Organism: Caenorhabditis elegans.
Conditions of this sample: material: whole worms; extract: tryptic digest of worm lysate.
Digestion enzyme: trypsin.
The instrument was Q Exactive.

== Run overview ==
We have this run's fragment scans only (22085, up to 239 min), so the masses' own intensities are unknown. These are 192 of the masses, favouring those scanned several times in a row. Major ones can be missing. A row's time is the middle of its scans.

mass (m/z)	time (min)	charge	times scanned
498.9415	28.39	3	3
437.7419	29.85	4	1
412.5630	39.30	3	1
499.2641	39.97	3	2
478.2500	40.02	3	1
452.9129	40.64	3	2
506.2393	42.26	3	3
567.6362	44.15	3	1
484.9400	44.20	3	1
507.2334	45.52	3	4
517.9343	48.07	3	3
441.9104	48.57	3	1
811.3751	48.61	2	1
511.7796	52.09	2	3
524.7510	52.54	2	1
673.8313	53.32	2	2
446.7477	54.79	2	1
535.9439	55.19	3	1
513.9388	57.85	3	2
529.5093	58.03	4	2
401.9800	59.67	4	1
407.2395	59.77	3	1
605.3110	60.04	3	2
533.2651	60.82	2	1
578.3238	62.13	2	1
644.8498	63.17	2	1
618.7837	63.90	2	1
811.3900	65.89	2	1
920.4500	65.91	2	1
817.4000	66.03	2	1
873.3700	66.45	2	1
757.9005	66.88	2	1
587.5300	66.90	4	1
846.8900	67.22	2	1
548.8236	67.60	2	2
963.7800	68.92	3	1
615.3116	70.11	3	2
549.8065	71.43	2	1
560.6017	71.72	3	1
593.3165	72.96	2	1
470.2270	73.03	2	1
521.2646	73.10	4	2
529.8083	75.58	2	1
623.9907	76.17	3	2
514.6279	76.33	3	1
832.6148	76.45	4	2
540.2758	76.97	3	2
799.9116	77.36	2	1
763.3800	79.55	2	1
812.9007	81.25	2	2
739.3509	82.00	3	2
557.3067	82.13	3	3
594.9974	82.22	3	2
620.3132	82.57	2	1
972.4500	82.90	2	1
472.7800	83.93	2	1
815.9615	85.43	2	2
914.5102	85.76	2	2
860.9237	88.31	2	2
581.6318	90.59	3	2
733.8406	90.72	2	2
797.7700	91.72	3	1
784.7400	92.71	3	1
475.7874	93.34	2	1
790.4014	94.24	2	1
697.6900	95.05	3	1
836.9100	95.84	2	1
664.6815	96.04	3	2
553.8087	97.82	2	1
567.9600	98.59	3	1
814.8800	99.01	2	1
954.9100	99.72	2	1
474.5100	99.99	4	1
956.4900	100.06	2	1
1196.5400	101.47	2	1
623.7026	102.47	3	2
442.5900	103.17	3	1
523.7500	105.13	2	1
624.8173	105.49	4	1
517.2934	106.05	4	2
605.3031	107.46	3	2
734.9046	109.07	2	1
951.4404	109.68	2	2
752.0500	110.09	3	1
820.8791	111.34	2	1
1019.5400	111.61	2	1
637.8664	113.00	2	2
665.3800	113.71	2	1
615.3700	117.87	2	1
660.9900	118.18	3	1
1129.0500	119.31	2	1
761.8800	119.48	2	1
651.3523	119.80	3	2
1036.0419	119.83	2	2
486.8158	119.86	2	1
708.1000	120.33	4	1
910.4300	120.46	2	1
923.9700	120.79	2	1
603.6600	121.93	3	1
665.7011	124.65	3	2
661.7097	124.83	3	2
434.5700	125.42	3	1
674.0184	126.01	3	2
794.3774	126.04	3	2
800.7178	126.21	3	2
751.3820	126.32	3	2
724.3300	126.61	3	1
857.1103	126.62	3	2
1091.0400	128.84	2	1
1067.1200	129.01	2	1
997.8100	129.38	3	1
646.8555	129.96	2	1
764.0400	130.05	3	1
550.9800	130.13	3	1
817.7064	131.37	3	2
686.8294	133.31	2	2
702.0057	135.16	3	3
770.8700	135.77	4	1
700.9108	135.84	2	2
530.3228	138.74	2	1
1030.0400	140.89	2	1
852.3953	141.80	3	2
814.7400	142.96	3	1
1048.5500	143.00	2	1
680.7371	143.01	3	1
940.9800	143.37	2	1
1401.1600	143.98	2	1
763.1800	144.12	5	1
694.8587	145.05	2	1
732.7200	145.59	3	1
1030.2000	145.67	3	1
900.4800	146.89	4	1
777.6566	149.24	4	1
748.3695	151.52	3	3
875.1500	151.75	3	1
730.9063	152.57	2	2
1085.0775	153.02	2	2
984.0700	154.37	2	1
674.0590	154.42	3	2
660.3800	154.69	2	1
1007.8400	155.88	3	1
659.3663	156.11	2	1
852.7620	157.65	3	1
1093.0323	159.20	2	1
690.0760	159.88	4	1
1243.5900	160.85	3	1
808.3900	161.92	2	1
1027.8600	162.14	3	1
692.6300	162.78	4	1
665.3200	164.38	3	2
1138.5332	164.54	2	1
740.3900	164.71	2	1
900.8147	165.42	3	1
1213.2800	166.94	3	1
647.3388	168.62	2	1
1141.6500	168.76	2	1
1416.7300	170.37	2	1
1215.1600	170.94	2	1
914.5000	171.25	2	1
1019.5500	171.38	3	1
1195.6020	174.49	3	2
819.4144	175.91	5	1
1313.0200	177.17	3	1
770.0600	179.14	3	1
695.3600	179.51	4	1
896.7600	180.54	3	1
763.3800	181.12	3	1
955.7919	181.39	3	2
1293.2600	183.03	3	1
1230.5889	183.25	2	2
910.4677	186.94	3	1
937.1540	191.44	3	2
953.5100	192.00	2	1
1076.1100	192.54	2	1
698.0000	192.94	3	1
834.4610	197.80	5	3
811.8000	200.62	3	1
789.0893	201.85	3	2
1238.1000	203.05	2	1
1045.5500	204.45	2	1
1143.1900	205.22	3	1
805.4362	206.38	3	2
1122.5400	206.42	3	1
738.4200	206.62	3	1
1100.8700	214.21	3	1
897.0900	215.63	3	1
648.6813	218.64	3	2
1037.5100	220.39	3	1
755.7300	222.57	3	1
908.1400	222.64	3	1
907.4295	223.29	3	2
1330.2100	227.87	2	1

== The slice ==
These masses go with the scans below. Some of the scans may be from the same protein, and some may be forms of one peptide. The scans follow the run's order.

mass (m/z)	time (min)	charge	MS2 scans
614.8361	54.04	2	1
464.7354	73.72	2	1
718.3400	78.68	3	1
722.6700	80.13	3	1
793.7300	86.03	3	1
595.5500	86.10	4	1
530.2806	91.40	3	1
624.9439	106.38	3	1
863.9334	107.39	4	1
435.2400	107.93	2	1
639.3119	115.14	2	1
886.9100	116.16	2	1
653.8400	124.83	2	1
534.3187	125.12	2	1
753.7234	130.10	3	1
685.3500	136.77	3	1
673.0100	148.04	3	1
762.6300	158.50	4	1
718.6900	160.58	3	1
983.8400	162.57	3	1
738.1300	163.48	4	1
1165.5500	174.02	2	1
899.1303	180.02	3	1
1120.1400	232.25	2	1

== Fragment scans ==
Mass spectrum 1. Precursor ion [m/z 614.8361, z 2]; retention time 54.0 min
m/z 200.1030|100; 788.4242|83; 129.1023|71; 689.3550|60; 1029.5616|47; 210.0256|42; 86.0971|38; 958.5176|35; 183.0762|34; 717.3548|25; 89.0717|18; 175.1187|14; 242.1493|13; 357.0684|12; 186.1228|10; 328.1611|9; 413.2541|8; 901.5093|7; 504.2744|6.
Peptide: AQAGIVGQSLER - firm
Source protein: Alkyldihydroxyacetonephosphate synthase (ads-1, O45218)
Interpreted peaks:
imm. L/I: 86.0971
y1: 175.1187
b2-17: 183.0762
b2: 200.1030
internal AGI: 242.1493
b4: 328.1611
y4: 504.2744
y6: 689.3550
y7: 788.4242
y8: 901.5093
y10: 1029.5616

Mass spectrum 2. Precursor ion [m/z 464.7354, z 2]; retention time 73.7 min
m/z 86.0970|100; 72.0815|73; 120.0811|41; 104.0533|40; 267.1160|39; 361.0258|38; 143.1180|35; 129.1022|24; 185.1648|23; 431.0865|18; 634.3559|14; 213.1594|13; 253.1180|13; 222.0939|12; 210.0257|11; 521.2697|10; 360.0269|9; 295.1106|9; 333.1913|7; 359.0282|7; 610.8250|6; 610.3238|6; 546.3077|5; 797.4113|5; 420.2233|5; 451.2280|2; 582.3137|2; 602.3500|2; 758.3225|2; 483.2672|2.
Peptide: MYITSWK - firm
Source protein: Alkyldihydroxyacetonephosphate synthase (ads-1, O45218)
Interpreted peaks:
imm. L/I: 86.0970
imm. M: 104.0533
y1-18: 129.1022
a2: 267.1160
b2: 295.1106
y2: 333.1913
y3: 420.2233
y4: 521.2697
y5: 634.3559
y6: 797.4113

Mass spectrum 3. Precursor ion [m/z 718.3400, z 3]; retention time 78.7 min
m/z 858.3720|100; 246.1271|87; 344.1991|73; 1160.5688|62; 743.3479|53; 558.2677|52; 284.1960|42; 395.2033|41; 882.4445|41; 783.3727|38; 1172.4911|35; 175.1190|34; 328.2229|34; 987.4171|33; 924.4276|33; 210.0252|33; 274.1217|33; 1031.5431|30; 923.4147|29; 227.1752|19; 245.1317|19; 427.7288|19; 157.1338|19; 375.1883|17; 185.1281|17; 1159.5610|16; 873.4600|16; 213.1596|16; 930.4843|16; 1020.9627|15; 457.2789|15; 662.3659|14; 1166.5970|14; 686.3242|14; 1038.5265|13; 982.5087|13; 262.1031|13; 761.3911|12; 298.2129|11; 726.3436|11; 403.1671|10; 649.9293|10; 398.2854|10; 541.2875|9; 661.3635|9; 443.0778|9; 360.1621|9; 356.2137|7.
Peptide: LAEQFHGVVGGAEN(+0.98)GQYGYR - firm
Source protein: Alkyldihydroxyacetonephosphate synthase (ads-1, O45218)
Interpreted peaks:
a2: 157.1338
y1: 175.1190
b2: 185.1281
y3: 395.2033
y4: 558.2677
y5: 686.3242
b6: 726.3436
y6: 743.3479
b7: 783.3727
y7: 858.3720
b8: 882.4445
y8: 987.4171
b10: 1038.5265
b12: 1166.5970
y11: 1172.4911

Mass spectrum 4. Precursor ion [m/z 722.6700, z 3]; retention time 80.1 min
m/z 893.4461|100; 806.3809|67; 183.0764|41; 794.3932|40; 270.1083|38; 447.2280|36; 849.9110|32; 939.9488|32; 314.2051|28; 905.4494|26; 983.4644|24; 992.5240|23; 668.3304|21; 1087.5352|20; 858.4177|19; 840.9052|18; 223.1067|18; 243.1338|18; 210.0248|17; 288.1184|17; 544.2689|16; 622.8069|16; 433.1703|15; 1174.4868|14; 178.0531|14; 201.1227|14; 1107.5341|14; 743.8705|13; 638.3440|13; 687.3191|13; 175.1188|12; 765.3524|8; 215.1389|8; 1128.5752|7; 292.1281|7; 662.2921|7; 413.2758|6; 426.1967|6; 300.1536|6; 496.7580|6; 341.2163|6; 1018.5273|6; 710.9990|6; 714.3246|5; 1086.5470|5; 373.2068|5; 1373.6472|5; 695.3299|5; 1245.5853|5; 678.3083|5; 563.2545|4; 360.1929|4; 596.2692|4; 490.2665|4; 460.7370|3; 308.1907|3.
Peptide: (+42.01)-SASYQTIEHDVPQSYRDK - good
Source protein: Alkyldihydroxyacetonephosphate synthase (ads-1, O45218)
Interpreted peaks:
b2-18: 183.0764
internal TI: 215.1389
internal IE: 243.1338
b3-18: 270.1083
b3: 288.1184
internal YQ: 292.1281
b4-18: 433.1703
y7^2+: 447.2280
y8^2+: 496.7580
y10^2+: 622.8069
y5: 668.3304
y11-18^2+: 678.3083
y11^2+: 687.3191
y12^2+: 743.8705
y13^2+: 794.3932
y14-17^2+: 849.9110
y14^2+: 858.4177
y7: 893.4461
y15^2+: 939.9488
y16^2+: 983.4644
y8: 992.5240
y9: 1107.5341
b10: 1174.4868
y11: 1373.6472

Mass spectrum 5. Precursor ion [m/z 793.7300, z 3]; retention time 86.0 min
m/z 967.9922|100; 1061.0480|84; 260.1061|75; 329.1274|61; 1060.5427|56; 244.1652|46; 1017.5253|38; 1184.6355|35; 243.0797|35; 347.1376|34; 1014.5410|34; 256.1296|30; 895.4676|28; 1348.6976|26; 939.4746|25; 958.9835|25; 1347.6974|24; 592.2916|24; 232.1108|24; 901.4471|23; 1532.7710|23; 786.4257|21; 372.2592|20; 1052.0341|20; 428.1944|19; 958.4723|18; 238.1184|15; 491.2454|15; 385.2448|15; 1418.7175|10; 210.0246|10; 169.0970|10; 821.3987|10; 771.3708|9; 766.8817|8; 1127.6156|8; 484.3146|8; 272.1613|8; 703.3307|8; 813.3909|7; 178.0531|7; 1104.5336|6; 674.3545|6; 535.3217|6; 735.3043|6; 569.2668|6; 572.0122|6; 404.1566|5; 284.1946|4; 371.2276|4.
Peptide: VC(+57.02)SVGSGSLNAYGILDNHYKPK - firm
Source protein: Proteasome subunit pbs-5 (pbs-5, Q9XUV0)
Interpreted peaks:
a2: 232.1108
y2: 244.1652
b2: 260.1061
internal GIL: 284.1946
b3-18: 329.1274
b3: 347.1376
y3: 372.2592
internal C(+57.02)SVG: 404.1566
b4-18: 428.1944
y4: 535.3217
y11^2+: 674.3545
y13^2+: 766.8817
y6: 786.4257
y16^2+: 895.4676
y7: 901.4471
y18-18^2+: 958.4723
y18-17^2+: 958.9835
y8: 1014.5410
y20-17^2+: 1052.0341
y20^2+: 1060.5427
y20^2+ M+1: 1061.0480
y9: 1127.6156
y10: 1184.6355
y11: 1347.6974
y11 M+1: 1348.6976
y12: 1418.7175
y13: 1532.7710

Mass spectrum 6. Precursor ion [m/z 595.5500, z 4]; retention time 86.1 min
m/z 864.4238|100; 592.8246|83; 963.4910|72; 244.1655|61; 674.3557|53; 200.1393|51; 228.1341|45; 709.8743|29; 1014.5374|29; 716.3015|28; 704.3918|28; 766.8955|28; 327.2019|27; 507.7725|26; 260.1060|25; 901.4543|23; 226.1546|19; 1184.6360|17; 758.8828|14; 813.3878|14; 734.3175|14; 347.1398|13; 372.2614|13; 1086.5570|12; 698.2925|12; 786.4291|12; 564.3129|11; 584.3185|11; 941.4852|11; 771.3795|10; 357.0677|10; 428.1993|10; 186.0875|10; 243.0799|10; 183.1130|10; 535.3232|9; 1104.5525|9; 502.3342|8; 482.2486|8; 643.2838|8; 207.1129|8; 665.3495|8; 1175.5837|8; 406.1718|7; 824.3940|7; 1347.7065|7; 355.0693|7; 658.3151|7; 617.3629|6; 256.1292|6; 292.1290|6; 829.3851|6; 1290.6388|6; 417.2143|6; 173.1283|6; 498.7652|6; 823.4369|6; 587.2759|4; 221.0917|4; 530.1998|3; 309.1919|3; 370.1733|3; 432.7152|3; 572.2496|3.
The same neutral mass as scan 5, in a different charge state and at about the same time. Shared peaks include that scan's y4, y6, y7, y8, y10, y11, y11^2+ and y13^2+.
Peptide: VC(+57.02)SVGSGSLNAYGILDNHYKPK - firm
Source protein: Proteasome subunit pbs-5 (pbs-5, Q9XUV0)
Interpreted peaks:
internal NA: 186.0875
internal LN-28: 200.1393
internal YG: 221.0917
y2-18: 226.1546
internal LN: 228.1341
y2: 244.1655
b2: 260.1060
internal AYG: 292.1290
b3: 347.1398
y3: 372.2614
internal NAYG: 406.1718
b4-18: 428.1993
y8-18^2+: 498.7652
y8^2+: 507.7725
internal DNHY: 530.1998
y4: 535.3232
y9^2+: 564.3129
b6-18: 572.2496
y10^2+: 592.8246
y11-18^2+: 665.3495
y11^2+: 674.3557
y12^2+: 709.8743
b8-18: 716.3015
b8: 734.3175
y13^2+: 766.8955
y6: 786.4291
y14^2+: 823.4369
b9-18: 829.3851
y7: 901.4543
y8: 1014.5374
y10: 1184.6360
y11: 1347.7065

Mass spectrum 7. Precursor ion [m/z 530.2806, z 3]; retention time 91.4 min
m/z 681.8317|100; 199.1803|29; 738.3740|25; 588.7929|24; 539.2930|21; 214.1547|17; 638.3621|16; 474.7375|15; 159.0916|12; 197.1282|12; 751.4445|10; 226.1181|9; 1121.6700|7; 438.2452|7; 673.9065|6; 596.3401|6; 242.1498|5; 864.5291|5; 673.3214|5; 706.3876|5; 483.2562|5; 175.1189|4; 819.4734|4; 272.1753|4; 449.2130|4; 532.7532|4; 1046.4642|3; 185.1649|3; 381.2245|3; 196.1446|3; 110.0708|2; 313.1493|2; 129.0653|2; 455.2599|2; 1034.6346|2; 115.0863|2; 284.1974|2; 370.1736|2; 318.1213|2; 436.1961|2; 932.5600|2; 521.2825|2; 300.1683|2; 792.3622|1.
Peptide: ILWIDRENLTC(+57.02)R - firm
Source protein: Alkyldihydroxyacetonephosphate synthase (ads-1, O45218)
Interpreted peaks:
imm. W: 159.0916
y1: 175.1189
a2: 199.1803
internal LW-28: 272.1753
internal LW: 300.1683
y2-17: 318.1213
y3: 436.1961
y7^2+: 474.7375
y9^2+: 588.7929
y10-17^2+: 673.3214
y10^2+: 681.8317
y11^2+: 738.3740
y6: 792.3622
y8-17: 1046.4642
Looks chimeric with: QLPQSGLLLVTGPHK, charge 3, m/z 529.98; its peaks: b2 242.1498, y3 381.2245, y4 438.2452, y5 539.2930, y6 638.3621, y7 751.4445, y8 864.5291, y10 1034.6346, y11 1121.6700

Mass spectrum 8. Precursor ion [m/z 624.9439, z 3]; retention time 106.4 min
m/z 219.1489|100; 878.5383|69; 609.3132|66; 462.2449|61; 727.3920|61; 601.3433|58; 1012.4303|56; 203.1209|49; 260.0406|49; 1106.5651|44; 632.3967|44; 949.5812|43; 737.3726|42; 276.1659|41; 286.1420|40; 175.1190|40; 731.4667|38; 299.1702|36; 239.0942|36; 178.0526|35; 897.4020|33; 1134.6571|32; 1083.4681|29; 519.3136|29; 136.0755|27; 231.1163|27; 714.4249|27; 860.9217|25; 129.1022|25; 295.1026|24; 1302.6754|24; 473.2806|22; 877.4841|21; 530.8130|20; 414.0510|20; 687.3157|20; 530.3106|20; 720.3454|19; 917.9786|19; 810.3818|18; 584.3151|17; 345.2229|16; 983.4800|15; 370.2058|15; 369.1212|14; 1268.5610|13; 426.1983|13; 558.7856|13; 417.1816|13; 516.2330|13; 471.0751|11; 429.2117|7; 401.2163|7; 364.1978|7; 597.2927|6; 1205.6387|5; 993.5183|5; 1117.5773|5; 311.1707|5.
Peptide: MVATMAGGAADC(+57.02)QFWTR - firm
Source protein: Proteasome subunit pbs-5 (pbs-5, Q9XUV0)
Interpreted peaks:
y1: 175.1190
a2: 203.1209
b2: 231.1163
y2: 276.1659
y3: 462.2449
b5-18: 516.2330
y4: 609.3132
y5-17: 720.3454
y5: 737.3726
y6: 897.4020
y7: 1012.4303
y8: 1083.4681
Looks chimeric with: IGQAFVIATSLK, charge 2, m/z 624.37; its peaks: b3 299.1702, b4 370.2058, y5 519.3136, y6 632.3967, y7 731.4667, y8 878.5383, y11 1134.6571

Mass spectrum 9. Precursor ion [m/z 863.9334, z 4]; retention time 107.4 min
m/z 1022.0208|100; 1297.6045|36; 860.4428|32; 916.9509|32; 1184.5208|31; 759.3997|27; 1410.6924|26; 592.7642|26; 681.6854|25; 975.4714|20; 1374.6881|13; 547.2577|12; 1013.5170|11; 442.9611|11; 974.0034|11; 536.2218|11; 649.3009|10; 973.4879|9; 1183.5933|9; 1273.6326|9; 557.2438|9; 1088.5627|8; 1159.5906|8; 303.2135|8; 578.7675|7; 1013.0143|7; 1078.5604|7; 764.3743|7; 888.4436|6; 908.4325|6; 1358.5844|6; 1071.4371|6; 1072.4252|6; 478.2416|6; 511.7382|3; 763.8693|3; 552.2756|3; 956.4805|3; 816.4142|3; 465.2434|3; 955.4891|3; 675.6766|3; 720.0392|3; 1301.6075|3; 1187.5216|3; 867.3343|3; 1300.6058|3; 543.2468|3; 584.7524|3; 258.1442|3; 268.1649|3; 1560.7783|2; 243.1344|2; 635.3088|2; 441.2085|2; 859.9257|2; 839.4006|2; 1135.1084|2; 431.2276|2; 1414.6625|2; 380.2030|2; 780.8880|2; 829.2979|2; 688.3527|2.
Peptide: IIEGAMSHNC(+57.02)AIIPIGGGTSVTNALDTPETEKR - firm
Source protein: Alkyldihydroxyacetonephosphate synthase (ads-1, O45218)
Interpreted peaks:
internal IE: 243.1344
internal EK: 258.1442
internal PIG: 268.1649
y2: 303.2135
y6^2+: 380.2030
b10^2+: 557.2438
b11^2+: 592.7642
b12^2+: 649.3009
y20^3+: 681.6854
y6: 759.3997
y14^2+: 780.8880
b8: 839.4006
y16^2+: 859.9257
y7: 860.4428
y17^2+: 888.4436
y18-17^2+: 908.4325
y18^2+: 916.9509
y19^2+: 973.4879
y8: 975.4714
y20-18^2+: 1013.0143
y20-17^2+: 1013.5170
y20^2+: 1022.0208
y21^2+: 1078.5604
y9: 1088.5627
y22^2+: 1135.1084
y10: 1159.5906
b11: 1184.5208
y11: 1273.6326
b12: 1297.6045
y12: 1374.6881
b13: 1410.6924
y14: 1560.7783

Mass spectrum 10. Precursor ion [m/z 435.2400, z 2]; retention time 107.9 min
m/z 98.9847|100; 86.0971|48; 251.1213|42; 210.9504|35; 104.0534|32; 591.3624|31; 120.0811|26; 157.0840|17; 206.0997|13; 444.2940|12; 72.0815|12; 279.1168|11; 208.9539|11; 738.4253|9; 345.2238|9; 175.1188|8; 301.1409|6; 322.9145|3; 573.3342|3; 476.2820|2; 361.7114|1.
Peptide: MFFVGLR - firm
Source protein: Folate-like transporter 2 (folt-2, O45166)
Interpreted peaks:
imm. V: 72.0815
imm. L/I: 86.0971
imm. M: 104.0534
imm. F: 120.0811
y1: 175.1188
a2: 251.1213
b2: 279.1168
y3: 345.2238
y4: 444.2940
y5: 591.3624
y6: 738.4253

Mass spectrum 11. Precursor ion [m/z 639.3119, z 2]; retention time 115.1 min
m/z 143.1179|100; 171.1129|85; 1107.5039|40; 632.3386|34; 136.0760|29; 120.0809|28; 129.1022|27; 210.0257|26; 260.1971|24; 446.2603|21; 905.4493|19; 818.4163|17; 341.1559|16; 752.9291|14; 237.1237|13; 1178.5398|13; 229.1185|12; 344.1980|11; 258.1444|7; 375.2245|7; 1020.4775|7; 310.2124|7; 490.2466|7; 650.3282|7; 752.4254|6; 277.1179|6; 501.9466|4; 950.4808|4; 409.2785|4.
Peptide: VASDSWWADLK - firm
Source protein: Alkyldihydroxyacetonephosphate synthase (ads-1, O45218)
Interpreted peaks:
y1-18: 129.1022
a2: 143.1179
b2: 171.1129
internal DL: 229.1185
b3: 258.1444
y2: 260.1971
y3: 375.2245
y4: 446.2603
y5: 632.3386
y6: 818.4163
y7: 905.4493
y8: 1020.4775
y9: 1107.5039
y10: 1178.5398

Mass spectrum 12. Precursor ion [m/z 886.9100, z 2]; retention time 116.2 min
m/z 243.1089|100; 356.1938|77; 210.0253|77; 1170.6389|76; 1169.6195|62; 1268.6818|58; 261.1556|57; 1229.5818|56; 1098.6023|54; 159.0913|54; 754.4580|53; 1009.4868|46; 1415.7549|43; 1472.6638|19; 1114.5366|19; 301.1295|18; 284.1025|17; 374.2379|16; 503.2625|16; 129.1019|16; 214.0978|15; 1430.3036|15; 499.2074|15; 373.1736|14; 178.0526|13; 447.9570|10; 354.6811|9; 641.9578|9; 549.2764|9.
Peptide: WNGWGYSDSQFAINK - good
Source protein: Alkyldihydroxyacetonephosphate synthase (ads-1, O45218)
Interpreted peaks:
y1-18: 129.1019
imm. W: 159.0913
y2: 261.1556
b2-17: 284.1025
b2: 301.1295
y3: 374.2379
y9: 1009.4868
y11: 1229.5818
y13: 1472.6638
Looks chimeric with: NQLFVASEQPNLAALR, charge 2, m/z 885.98; its peaks: b2 243.1089, b3 356.1938, b4 503.2625, y7 754.4580, y11 1169.6195, y13 1415.7549

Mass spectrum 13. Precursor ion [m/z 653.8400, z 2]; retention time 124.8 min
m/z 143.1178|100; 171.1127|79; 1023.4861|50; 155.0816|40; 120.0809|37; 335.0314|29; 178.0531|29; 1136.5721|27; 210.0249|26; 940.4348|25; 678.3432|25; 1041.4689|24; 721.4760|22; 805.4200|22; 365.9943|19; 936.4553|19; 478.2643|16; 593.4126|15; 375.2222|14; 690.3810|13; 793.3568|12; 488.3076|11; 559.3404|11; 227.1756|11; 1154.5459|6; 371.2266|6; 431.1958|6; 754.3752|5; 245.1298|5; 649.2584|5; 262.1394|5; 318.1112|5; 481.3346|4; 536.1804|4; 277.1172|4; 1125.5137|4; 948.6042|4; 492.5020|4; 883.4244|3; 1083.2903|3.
Peptide: AVISMDMALLDK - firm
Source protein: Alkyldihydroxyacetonephosphate synthase (ads-1, O45218)
Interpreted peaks:
a2: 143.1178
b2: 171.1127
internal LL: 227.1756
y2: 262.1394
internal DMA: 318.1112
b4: 371.2266
y3: 375.2222
internal DMAL: 431.1958
y4: 488.3076
y5: 559.3404
y6: 690.3810
y7: 805.4200
y8: 936.4553
y9: 1023.4861
y10: 1136.5721
Looks chimeric with: RPILIQIGGAGEFEPFSK, charge 3, m/z 653.69; its peaks: y4 478.2643, b5 593.4126, b6 721.4760, y6 754.3752, y7 883.4244, y8 940.4348, b9 948.6042, y11 1125.5137

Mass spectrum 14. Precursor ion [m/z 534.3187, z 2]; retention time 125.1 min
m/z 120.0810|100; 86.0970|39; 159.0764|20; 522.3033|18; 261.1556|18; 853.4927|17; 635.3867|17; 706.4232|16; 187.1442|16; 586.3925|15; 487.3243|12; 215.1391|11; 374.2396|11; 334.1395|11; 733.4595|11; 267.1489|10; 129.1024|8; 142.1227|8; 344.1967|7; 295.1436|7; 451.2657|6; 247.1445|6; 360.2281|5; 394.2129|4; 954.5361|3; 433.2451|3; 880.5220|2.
Peptide: LTFAIAYLR - firm
Source protein: Alkyldihydroxyacetonephosphate synthase (ads-1, O45218)
Interpreted peaks:
imm. L/I: 86.0970
imm. F: 120.0810
a2: 187.1442
b2: 215.1391
b3-18: 344.1967
b4: 433.2451
y3: 451.2657
y4: 522.3033
y5: 635.3867
y6: 706.4232
y7: 853.4927
y8: 954.5361
Looks chimeric with: DAFFVIINK, charge 2, m/z 533.80; its peaks: y2 261.1556, b3 334.1395, y3 374.2396, y4 487.3243, y5 586.3925, y6 733.4595

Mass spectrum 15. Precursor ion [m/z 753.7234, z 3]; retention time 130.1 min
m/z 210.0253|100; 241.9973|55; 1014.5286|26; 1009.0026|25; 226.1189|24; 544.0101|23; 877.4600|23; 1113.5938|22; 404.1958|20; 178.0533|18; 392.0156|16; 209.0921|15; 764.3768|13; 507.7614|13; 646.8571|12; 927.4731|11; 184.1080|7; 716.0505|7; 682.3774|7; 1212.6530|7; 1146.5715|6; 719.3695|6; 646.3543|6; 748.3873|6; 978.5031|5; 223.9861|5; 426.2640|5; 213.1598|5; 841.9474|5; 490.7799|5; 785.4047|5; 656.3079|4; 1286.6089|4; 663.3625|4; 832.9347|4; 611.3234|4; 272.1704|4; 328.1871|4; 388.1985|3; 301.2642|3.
Peptide: NKYGNIEDLVVHLNFVC(+57.02)PK - firm
Source protein: Alkyldihydroxyacetonephosphate synthase (ads-1, O45218)
Interpreted peaks:
internal LV: 213.1598
b2-17: 226.1189
internal DLV: 328.1871
b3-18: 388.1985
y3: 404.1958
y8^2+: 507.7614
y11^2+: 663.3625
b13^2+: 748.3873
y6: 764.3768
y13^2+: 785.4047
y14-18^2+: 832.9347
y14^2+: 841.9474
y7: 877.4600
y16^2+: 927.4731
y17^2+: 1009.0026
y8: 1014.5286
y9: 1113.5938
b10: 1146.5715
y10: 1212.6530

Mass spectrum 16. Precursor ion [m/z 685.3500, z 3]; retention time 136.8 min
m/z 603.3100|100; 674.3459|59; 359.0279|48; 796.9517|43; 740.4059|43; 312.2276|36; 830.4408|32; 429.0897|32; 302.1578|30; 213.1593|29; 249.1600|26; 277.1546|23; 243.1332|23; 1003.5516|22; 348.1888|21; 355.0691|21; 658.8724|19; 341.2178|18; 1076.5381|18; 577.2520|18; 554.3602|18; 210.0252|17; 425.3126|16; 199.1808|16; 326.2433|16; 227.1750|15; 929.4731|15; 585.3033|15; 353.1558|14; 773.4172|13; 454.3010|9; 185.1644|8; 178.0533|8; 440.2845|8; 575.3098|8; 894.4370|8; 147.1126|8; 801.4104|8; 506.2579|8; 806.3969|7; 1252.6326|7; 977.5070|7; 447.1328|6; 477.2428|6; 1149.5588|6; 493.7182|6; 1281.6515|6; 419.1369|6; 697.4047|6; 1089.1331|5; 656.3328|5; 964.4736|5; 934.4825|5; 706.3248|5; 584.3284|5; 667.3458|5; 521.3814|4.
Peptide: no peptide assigned

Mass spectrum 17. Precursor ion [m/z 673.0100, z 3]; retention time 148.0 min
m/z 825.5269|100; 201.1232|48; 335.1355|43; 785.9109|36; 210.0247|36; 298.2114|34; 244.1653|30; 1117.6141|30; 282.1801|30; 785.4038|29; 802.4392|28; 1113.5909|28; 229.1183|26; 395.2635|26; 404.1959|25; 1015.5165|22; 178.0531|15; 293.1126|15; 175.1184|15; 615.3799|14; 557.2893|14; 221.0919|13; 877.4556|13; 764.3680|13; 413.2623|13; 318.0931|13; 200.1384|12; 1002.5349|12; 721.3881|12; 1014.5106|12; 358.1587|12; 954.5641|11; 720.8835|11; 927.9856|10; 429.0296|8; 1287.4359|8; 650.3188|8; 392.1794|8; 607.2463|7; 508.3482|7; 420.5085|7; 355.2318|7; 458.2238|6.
Relative to scan 15, the neutral mass is about 242.14 Da lighter. Shared peaks include that scan's y3, y6, y7, y8, y9 and y13^2+. Shifted by that mass, divided by the ion's charge: that scan's y14^2+ to 720.8835 (y12^2+ here).
Peptide: YGNIEDLVVHLNFVC(+57.02)PK - firm
Source protein: Alkyldihydroxyacetonephosphate synthase (ads-1, O45218)
Interpreted peaks:
b2: 221.0919
y2: 244.1653
b3: 335.1355
internal IED: 358.1587
y3: 404.1959
y9^2+: 557.2893
y12^2+: 720.8835
y12^2+ M+1: 721.3881
y6: 764.3680
y13^2+: 785.4038
y13^2+ M+1: 785.9109
y7: 877.4556
y8: 1014.5106
y9: 1113.5909

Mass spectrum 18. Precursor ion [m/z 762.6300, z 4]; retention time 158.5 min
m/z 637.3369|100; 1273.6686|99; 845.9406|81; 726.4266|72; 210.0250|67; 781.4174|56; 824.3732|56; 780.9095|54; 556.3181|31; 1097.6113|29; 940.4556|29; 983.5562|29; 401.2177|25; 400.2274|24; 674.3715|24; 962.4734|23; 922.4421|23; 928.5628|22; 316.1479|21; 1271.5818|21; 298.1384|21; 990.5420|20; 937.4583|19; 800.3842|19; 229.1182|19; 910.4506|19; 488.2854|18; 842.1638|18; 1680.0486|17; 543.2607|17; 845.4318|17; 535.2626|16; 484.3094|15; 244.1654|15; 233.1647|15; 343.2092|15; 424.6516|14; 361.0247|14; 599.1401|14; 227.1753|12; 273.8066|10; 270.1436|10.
Peptide: DLGMNHGVLGESFETSVPWDKVLSLC(+57.02)R selected as M+1 - good
Source protein: Alkyldihydroxyacetonephosphate synthase (ads-1, O45218)
Interpreted peaks:
b2: 229.1182
y4: 535.2626
y10^2+: 637.3369
y13^2+: 780.9095
y13^2+ M+1: 781.4174
b22^3+: 800.3842
b8: 824.3732
y14^2+: 845.4318
y14^2+ M+1: 845.9406
y15-17^2+: 910.4506
b9: 937.4583
y16^2+: 962.4734
y8: 990.5420
y10: 1273.6686

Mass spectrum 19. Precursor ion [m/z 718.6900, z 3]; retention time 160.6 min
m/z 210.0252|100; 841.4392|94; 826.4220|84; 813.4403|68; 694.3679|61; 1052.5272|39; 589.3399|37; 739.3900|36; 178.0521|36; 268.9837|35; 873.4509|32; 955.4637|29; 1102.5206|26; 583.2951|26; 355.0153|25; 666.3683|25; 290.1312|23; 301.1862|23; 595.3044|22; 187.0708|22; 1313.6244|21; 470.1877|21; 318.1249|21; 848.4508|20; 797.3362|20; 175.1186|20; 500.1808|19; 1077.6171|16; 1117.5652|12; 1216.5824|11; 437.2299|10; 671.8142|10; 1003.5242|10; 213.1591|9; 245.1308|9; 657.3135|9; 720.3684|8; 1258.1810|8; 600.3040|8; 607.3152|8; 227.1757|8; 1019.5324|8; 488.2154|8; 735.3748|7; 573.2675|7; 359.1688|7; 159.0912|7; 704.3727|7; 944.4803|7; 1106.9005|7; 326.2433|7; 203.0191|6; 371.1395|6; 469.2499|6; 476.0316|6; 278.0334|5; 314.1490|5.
Peptide: RFGSFVFPNFESGVNFFR - firm
Source protein: Alkyldihydroxyacetonephosphate synthase (ads-1, O45218)
Interpreted peaks:
y1: 175.1186
internal FP: 245.1308
internal FPN: 359.1688
y3: 469.2499
internal PNFE: 488.2154
y4: 583.2951
b5: 595.3044
b10^2+: 600.3040
y11^2+: 657.3135
a6: 666.3683
b6: 694.3679
y6: 739.3900
a7: 813.4403
y7: 826.4220
b7: 841.4392
y8: 955.4637
b9: 1052.5272
y9: 1102.5206
y10: 1216.5824
y11: 1313.6244

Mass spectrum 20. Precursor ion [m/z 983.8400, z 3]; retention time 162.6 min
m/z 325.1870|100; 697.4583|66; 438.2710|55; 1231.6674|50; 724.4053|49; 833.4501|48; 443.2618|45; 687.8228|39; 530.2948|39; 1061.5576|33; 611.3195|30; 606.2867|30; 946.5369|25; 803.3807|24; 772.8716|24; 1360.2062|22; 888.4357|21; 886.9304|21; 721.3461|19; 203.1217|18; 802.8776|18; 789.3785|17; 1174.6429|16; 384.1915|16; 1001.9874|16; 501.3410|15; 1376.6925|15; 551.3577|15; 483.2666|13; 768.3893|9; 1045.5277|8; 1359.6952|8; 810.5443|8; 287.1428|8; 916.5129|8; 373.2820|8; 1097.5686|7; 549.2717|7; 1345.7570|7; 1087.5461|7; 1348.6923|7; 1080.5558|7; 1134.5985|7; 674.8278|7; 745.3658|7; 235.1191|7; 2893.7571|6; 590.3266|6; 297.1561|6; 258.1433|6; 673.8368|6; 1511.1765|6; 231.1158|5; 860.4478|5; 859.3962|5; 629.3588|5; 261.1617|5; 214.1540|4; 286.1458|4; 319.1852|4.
Peptide: VMPHFRPWFENYLGIDLGFVSPAQK selected as M+1 - firm
Source protein: Alkyldihydroxyacetonephosphate synthase (ads-1, O45218)
Interpreted peaks:
a2: 203.1217
b2: 231.1158
y2-17: 258.1433
internal PAQ: 297.1561
y4: 443.2618
y5: 530.2948
y6: 629.3588
b11^2+: 721.3461
b6: 768.3893
b12^2+: 802.8776
b12^2+ M+1: 803.3807
y8: 833.4501
y9: 946.5369
b16^2+: 1001.9874
y10: 1061.5576
y11: 1174.6429
y12: 1231.6674
y23^2+: 1359.6952
y23^2+ M+1: 1360.2062

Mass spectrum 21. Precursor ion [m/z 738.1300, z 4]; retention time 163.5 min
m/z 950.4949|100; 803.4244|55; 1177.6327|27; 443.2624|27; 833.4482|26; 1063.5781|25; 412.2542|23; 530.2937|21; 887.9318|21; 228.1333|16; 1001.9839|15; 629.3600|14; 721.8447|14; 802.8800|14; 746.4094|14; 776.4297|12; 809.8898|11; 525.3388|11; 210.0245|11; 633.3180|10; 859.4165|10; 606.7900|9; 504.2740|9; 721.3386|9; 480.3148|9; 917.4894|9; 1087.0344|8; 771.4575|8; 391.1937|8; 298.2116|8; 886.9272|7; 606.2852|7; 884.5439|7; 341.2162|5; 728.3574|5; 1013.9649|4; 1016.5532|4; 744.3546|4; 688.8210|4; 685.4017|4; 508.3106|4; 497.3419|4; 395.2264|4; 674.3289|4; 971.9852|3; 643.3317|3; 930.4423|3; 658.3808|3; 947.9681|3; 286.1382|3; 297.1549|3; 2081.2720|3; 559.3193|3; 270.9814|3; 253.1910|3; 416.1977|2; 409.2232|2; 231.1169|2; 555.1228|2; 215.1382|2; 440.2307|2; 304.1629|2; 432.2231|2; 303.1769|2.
Peptide: VMPHFRPWFENYLGIDLGFVSPAQK selected as M+1 - firm
Source protein: Alkyldihydroxyacetonephosphate synthase (ads-1, O45218)
Interpreted peaks:
b2: 231.1169
internal GID: 286.1382
internal PAQ: 297.1549
internal GFV: 304.1629
y4: 443.2624
y5: 530.2937
y6: 629.3600
b11^2+: 721.3386
b11^2+ M+1: 721.8447
y7: 776.4297
b12^2+: 802.8800
y8: 833.4482
b13^2+: 859.4165
b14^2+: 887.9318
y24^3+: 950.4949
b16^2+: 1001.9839
b18^2+: 1087.0344

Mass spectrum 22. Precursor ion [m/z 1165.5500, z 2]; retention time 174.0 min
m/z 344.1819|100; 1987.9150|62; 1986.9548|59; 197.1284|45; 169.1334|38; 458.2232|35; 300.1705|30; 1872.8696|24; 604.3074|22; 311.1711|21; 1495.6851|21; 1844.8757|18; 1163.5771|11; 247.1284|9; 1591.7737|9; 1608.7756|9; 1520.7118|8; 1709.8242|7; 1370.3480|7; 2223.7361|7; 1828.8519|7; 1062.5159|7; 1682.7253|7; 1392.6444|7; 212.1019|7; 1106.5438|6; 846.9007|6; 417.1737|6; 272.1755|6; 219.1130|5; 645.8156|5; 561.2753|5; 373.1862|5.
Peptide: LWYEFADELGRDITYNPVE - firm
Source protein: Proteasome subunit pbs-5 (pbs-5, Q9XUV0)
Interpreted peaks:
internal PV-28: 169.1334
internal PV: 197.1284
internal NP: 212.1019
internal FA: 219.1130
y2: 247.1284
a2: 272.1755
b2: 300.1705
internal NPV: 311.1711
y3: 344.1819
y4: 458.2232
b14-17^2+: 846.9007
y9: 1106.5438
y10: 1163.5771
b12: 1495.6851
y13: 1520.7118
y14: 1591.7737
b13: 1608.7756
b14: 1709.8242
a15: 1844.8757
b15: 1872.8696
b16: 1986.9548

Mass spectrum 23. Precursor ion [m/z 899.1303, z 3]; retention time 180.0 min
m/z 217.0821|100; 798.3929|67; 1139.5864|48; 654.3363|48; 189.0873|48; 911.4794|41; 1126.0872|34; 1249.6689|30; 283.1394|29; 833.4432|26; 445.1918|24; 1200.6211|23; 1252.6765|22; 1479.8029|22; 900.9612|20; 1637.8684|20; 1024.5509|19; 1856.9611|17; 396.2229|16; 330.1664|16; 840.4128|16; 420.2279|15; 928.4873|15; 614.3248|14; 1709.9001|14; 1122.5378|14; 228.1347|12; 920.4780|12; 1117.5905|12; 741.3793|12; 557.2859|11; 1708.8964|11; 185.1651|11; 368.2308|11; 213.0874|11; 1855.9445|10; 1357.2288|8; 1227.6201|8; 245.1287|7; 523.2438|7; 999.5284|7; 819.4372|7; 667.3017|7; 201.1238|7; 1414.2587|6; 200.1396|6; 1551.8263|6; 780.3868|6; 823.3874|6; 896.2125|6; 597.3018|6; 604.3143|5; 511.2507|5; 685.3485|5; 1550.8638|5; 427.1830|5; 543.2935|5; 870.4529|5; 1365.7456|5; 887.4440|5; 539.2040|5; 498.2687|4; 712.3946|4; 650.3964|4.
Peptide: SELDPANIFASANLIDIIGSPHC(+57.02)KL - firm
Source protein: Alkyldihydroxyacetonephosphate synthase (ads-1, O45218)
Interpreted peaks:
a2: 189.0873
internal NI-28: 200.1396
internal DP: 213.0874
b2: 217.0821
internal NI: 228.1347
internal PAN: 283.1394
b3: 330.1664
internal PANI: 396.2229
y3: 420.2279
b4-18: 427.1830
b4: 445.1918
internal PHC(+57.02)K: 523.2438
internal PANIF: 543.2935
y4: 557.2859
y5: 654.3363
y6: 741.3793
y7-18: 780.3868
y7: 798.3929
y15^2+: 819.4372
b8-17: 823.3874
b8: 840.4128
y8: 911.4794
y17^2+: 928.4873
y9: 1024.5509
y21-17^2+: 1117.5905
y21^2+: 1126.0872
y10: 1139.5864
y11: 1252.6765
y12: 1365.7456
y13: 1479.8029
y14: 1550.8638
y15: 1637.8684
y16: 1708.8964
y16 M+1: 1709.9001
y17: 1855.9445
y17 M+1: 1856.9611

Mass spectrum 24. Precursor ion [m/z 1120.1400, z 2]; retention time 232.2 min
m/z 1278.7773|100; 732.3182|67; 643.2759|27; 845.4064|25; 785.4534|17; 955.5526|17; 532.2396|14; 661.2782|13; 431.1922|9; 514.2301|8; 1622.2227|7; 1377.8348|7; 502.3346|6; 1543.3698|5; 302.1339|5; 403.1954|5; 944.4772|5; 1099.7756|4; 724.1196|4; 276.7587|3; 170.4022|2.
Peptide: YNGITEALVPLLGIPADLITR - good
Source protein: Folate-like transporter 2 (folt-2, O45166)
Interpreted peaks:
internal TEA: 302.1339
b4-17: 431.1922
y4: 502.3346
b5-17: 532.2396
b6-17: 661.2782
b7-17: 732.3182
y7: 785.4534
b8-17: 845.4064
b9-17: 944.4772
y9: 955.5526
y12: 1278.7773
y13: 1377.8348

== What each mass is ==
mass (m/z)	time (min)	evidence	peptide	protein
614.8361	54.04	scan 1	AQAGIVGQSLER	ads-1
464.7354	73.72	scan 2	MYITSWK	ads-1
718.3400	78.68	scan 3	LAEQFHGVVGGAEN(+0.98)GQYGYR	ads-1
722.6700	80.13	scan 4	(+42.01)-SASYQTIEHDVPQSYRDK	ads-1
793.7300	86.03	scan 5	VC(+57.02)SVGSGSLNAYGILDNHYKPK	pbs-5
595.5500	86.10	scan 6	VC(+57.02)SVGSGSLNAYGILDNHYKPK	pbs-5
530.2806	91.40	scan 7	ILWIDRENLTC(+57.02)R	ads-1
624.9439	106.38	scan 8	MVATMAGGAADC(+57.02)QFWTR	pbs-5
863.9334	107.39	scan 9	IIEGAMSHNC(+57.02)AIIPIGGGTSVTNALDTPETEKR	ads-1
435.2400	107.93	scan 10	MFFVGLR	folt-2
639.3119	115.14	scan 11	VASDSWWADLK	ads-1
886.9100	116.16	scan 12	WNGWGYSDSQFAINK	ads-1
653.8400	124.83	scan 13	AVISMDMALLDK	ads-1
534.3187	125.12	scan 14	LTFAIAYLR	ads-1
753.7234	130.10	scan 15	NKYGNIEDLVVHLNFVC(+57.02)PK	ads-1
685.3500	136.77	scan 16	not assigned	-
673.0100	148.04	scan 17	YGNIEDLVVHLNFVC(+57.02)PK	ads-1
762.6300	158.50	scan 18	DLGMNHGVLGESFETSVPWDKVLSLC(+57.02)R selected as M+1	ads-1
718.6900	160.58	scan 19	RFGSFVFPNFESGVNFFR	ads-1
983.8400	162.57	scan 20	VMPHFRPWFENYLGIDLGFVSPAQK selected as M+1	ads-1
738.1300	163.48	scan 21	VMPHFRPWFENYLGIDLGFVSPAQK selected as M+1	ads-1
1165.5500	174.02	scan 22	LWYEFADELGRDITYNPVE	pbs-5
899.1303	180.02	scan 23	SELDPANIFASANLIDIIGSPHC(+57.02)KL	ads-1
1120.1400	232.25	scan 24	YNGITEALVPLLGIPADLITR	folt-2

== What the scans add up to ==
- Scans 1, 2, 3, 4, 7, 9, 11, 12, 13, 14, 15, 17, 18, 19, 20, 21 and 23: 16 peptides of Alkyldihydroxyacetonephosphate synthase (ads-1, O45218). These scans cover residues 2-19, 23-37, 54-78, 150-218, 253-271, 318-335, 363-373, 379-385, 416-471 and 573-597 of its 597 residues.
- Scans 5, 6, 8 and 22: 3 peptides of Proteasome subunit pbs-5 (pbs-5, Q9XUV0). These scans cover residues 112-128, 196-217 and 266-284 of its 284 residues.
- Scans 10 and 24: 2 peptides of Folate-like transporter 2 (folt-2, O45166). These scans cover residues 217-223 and 270-290 of its 424 residues.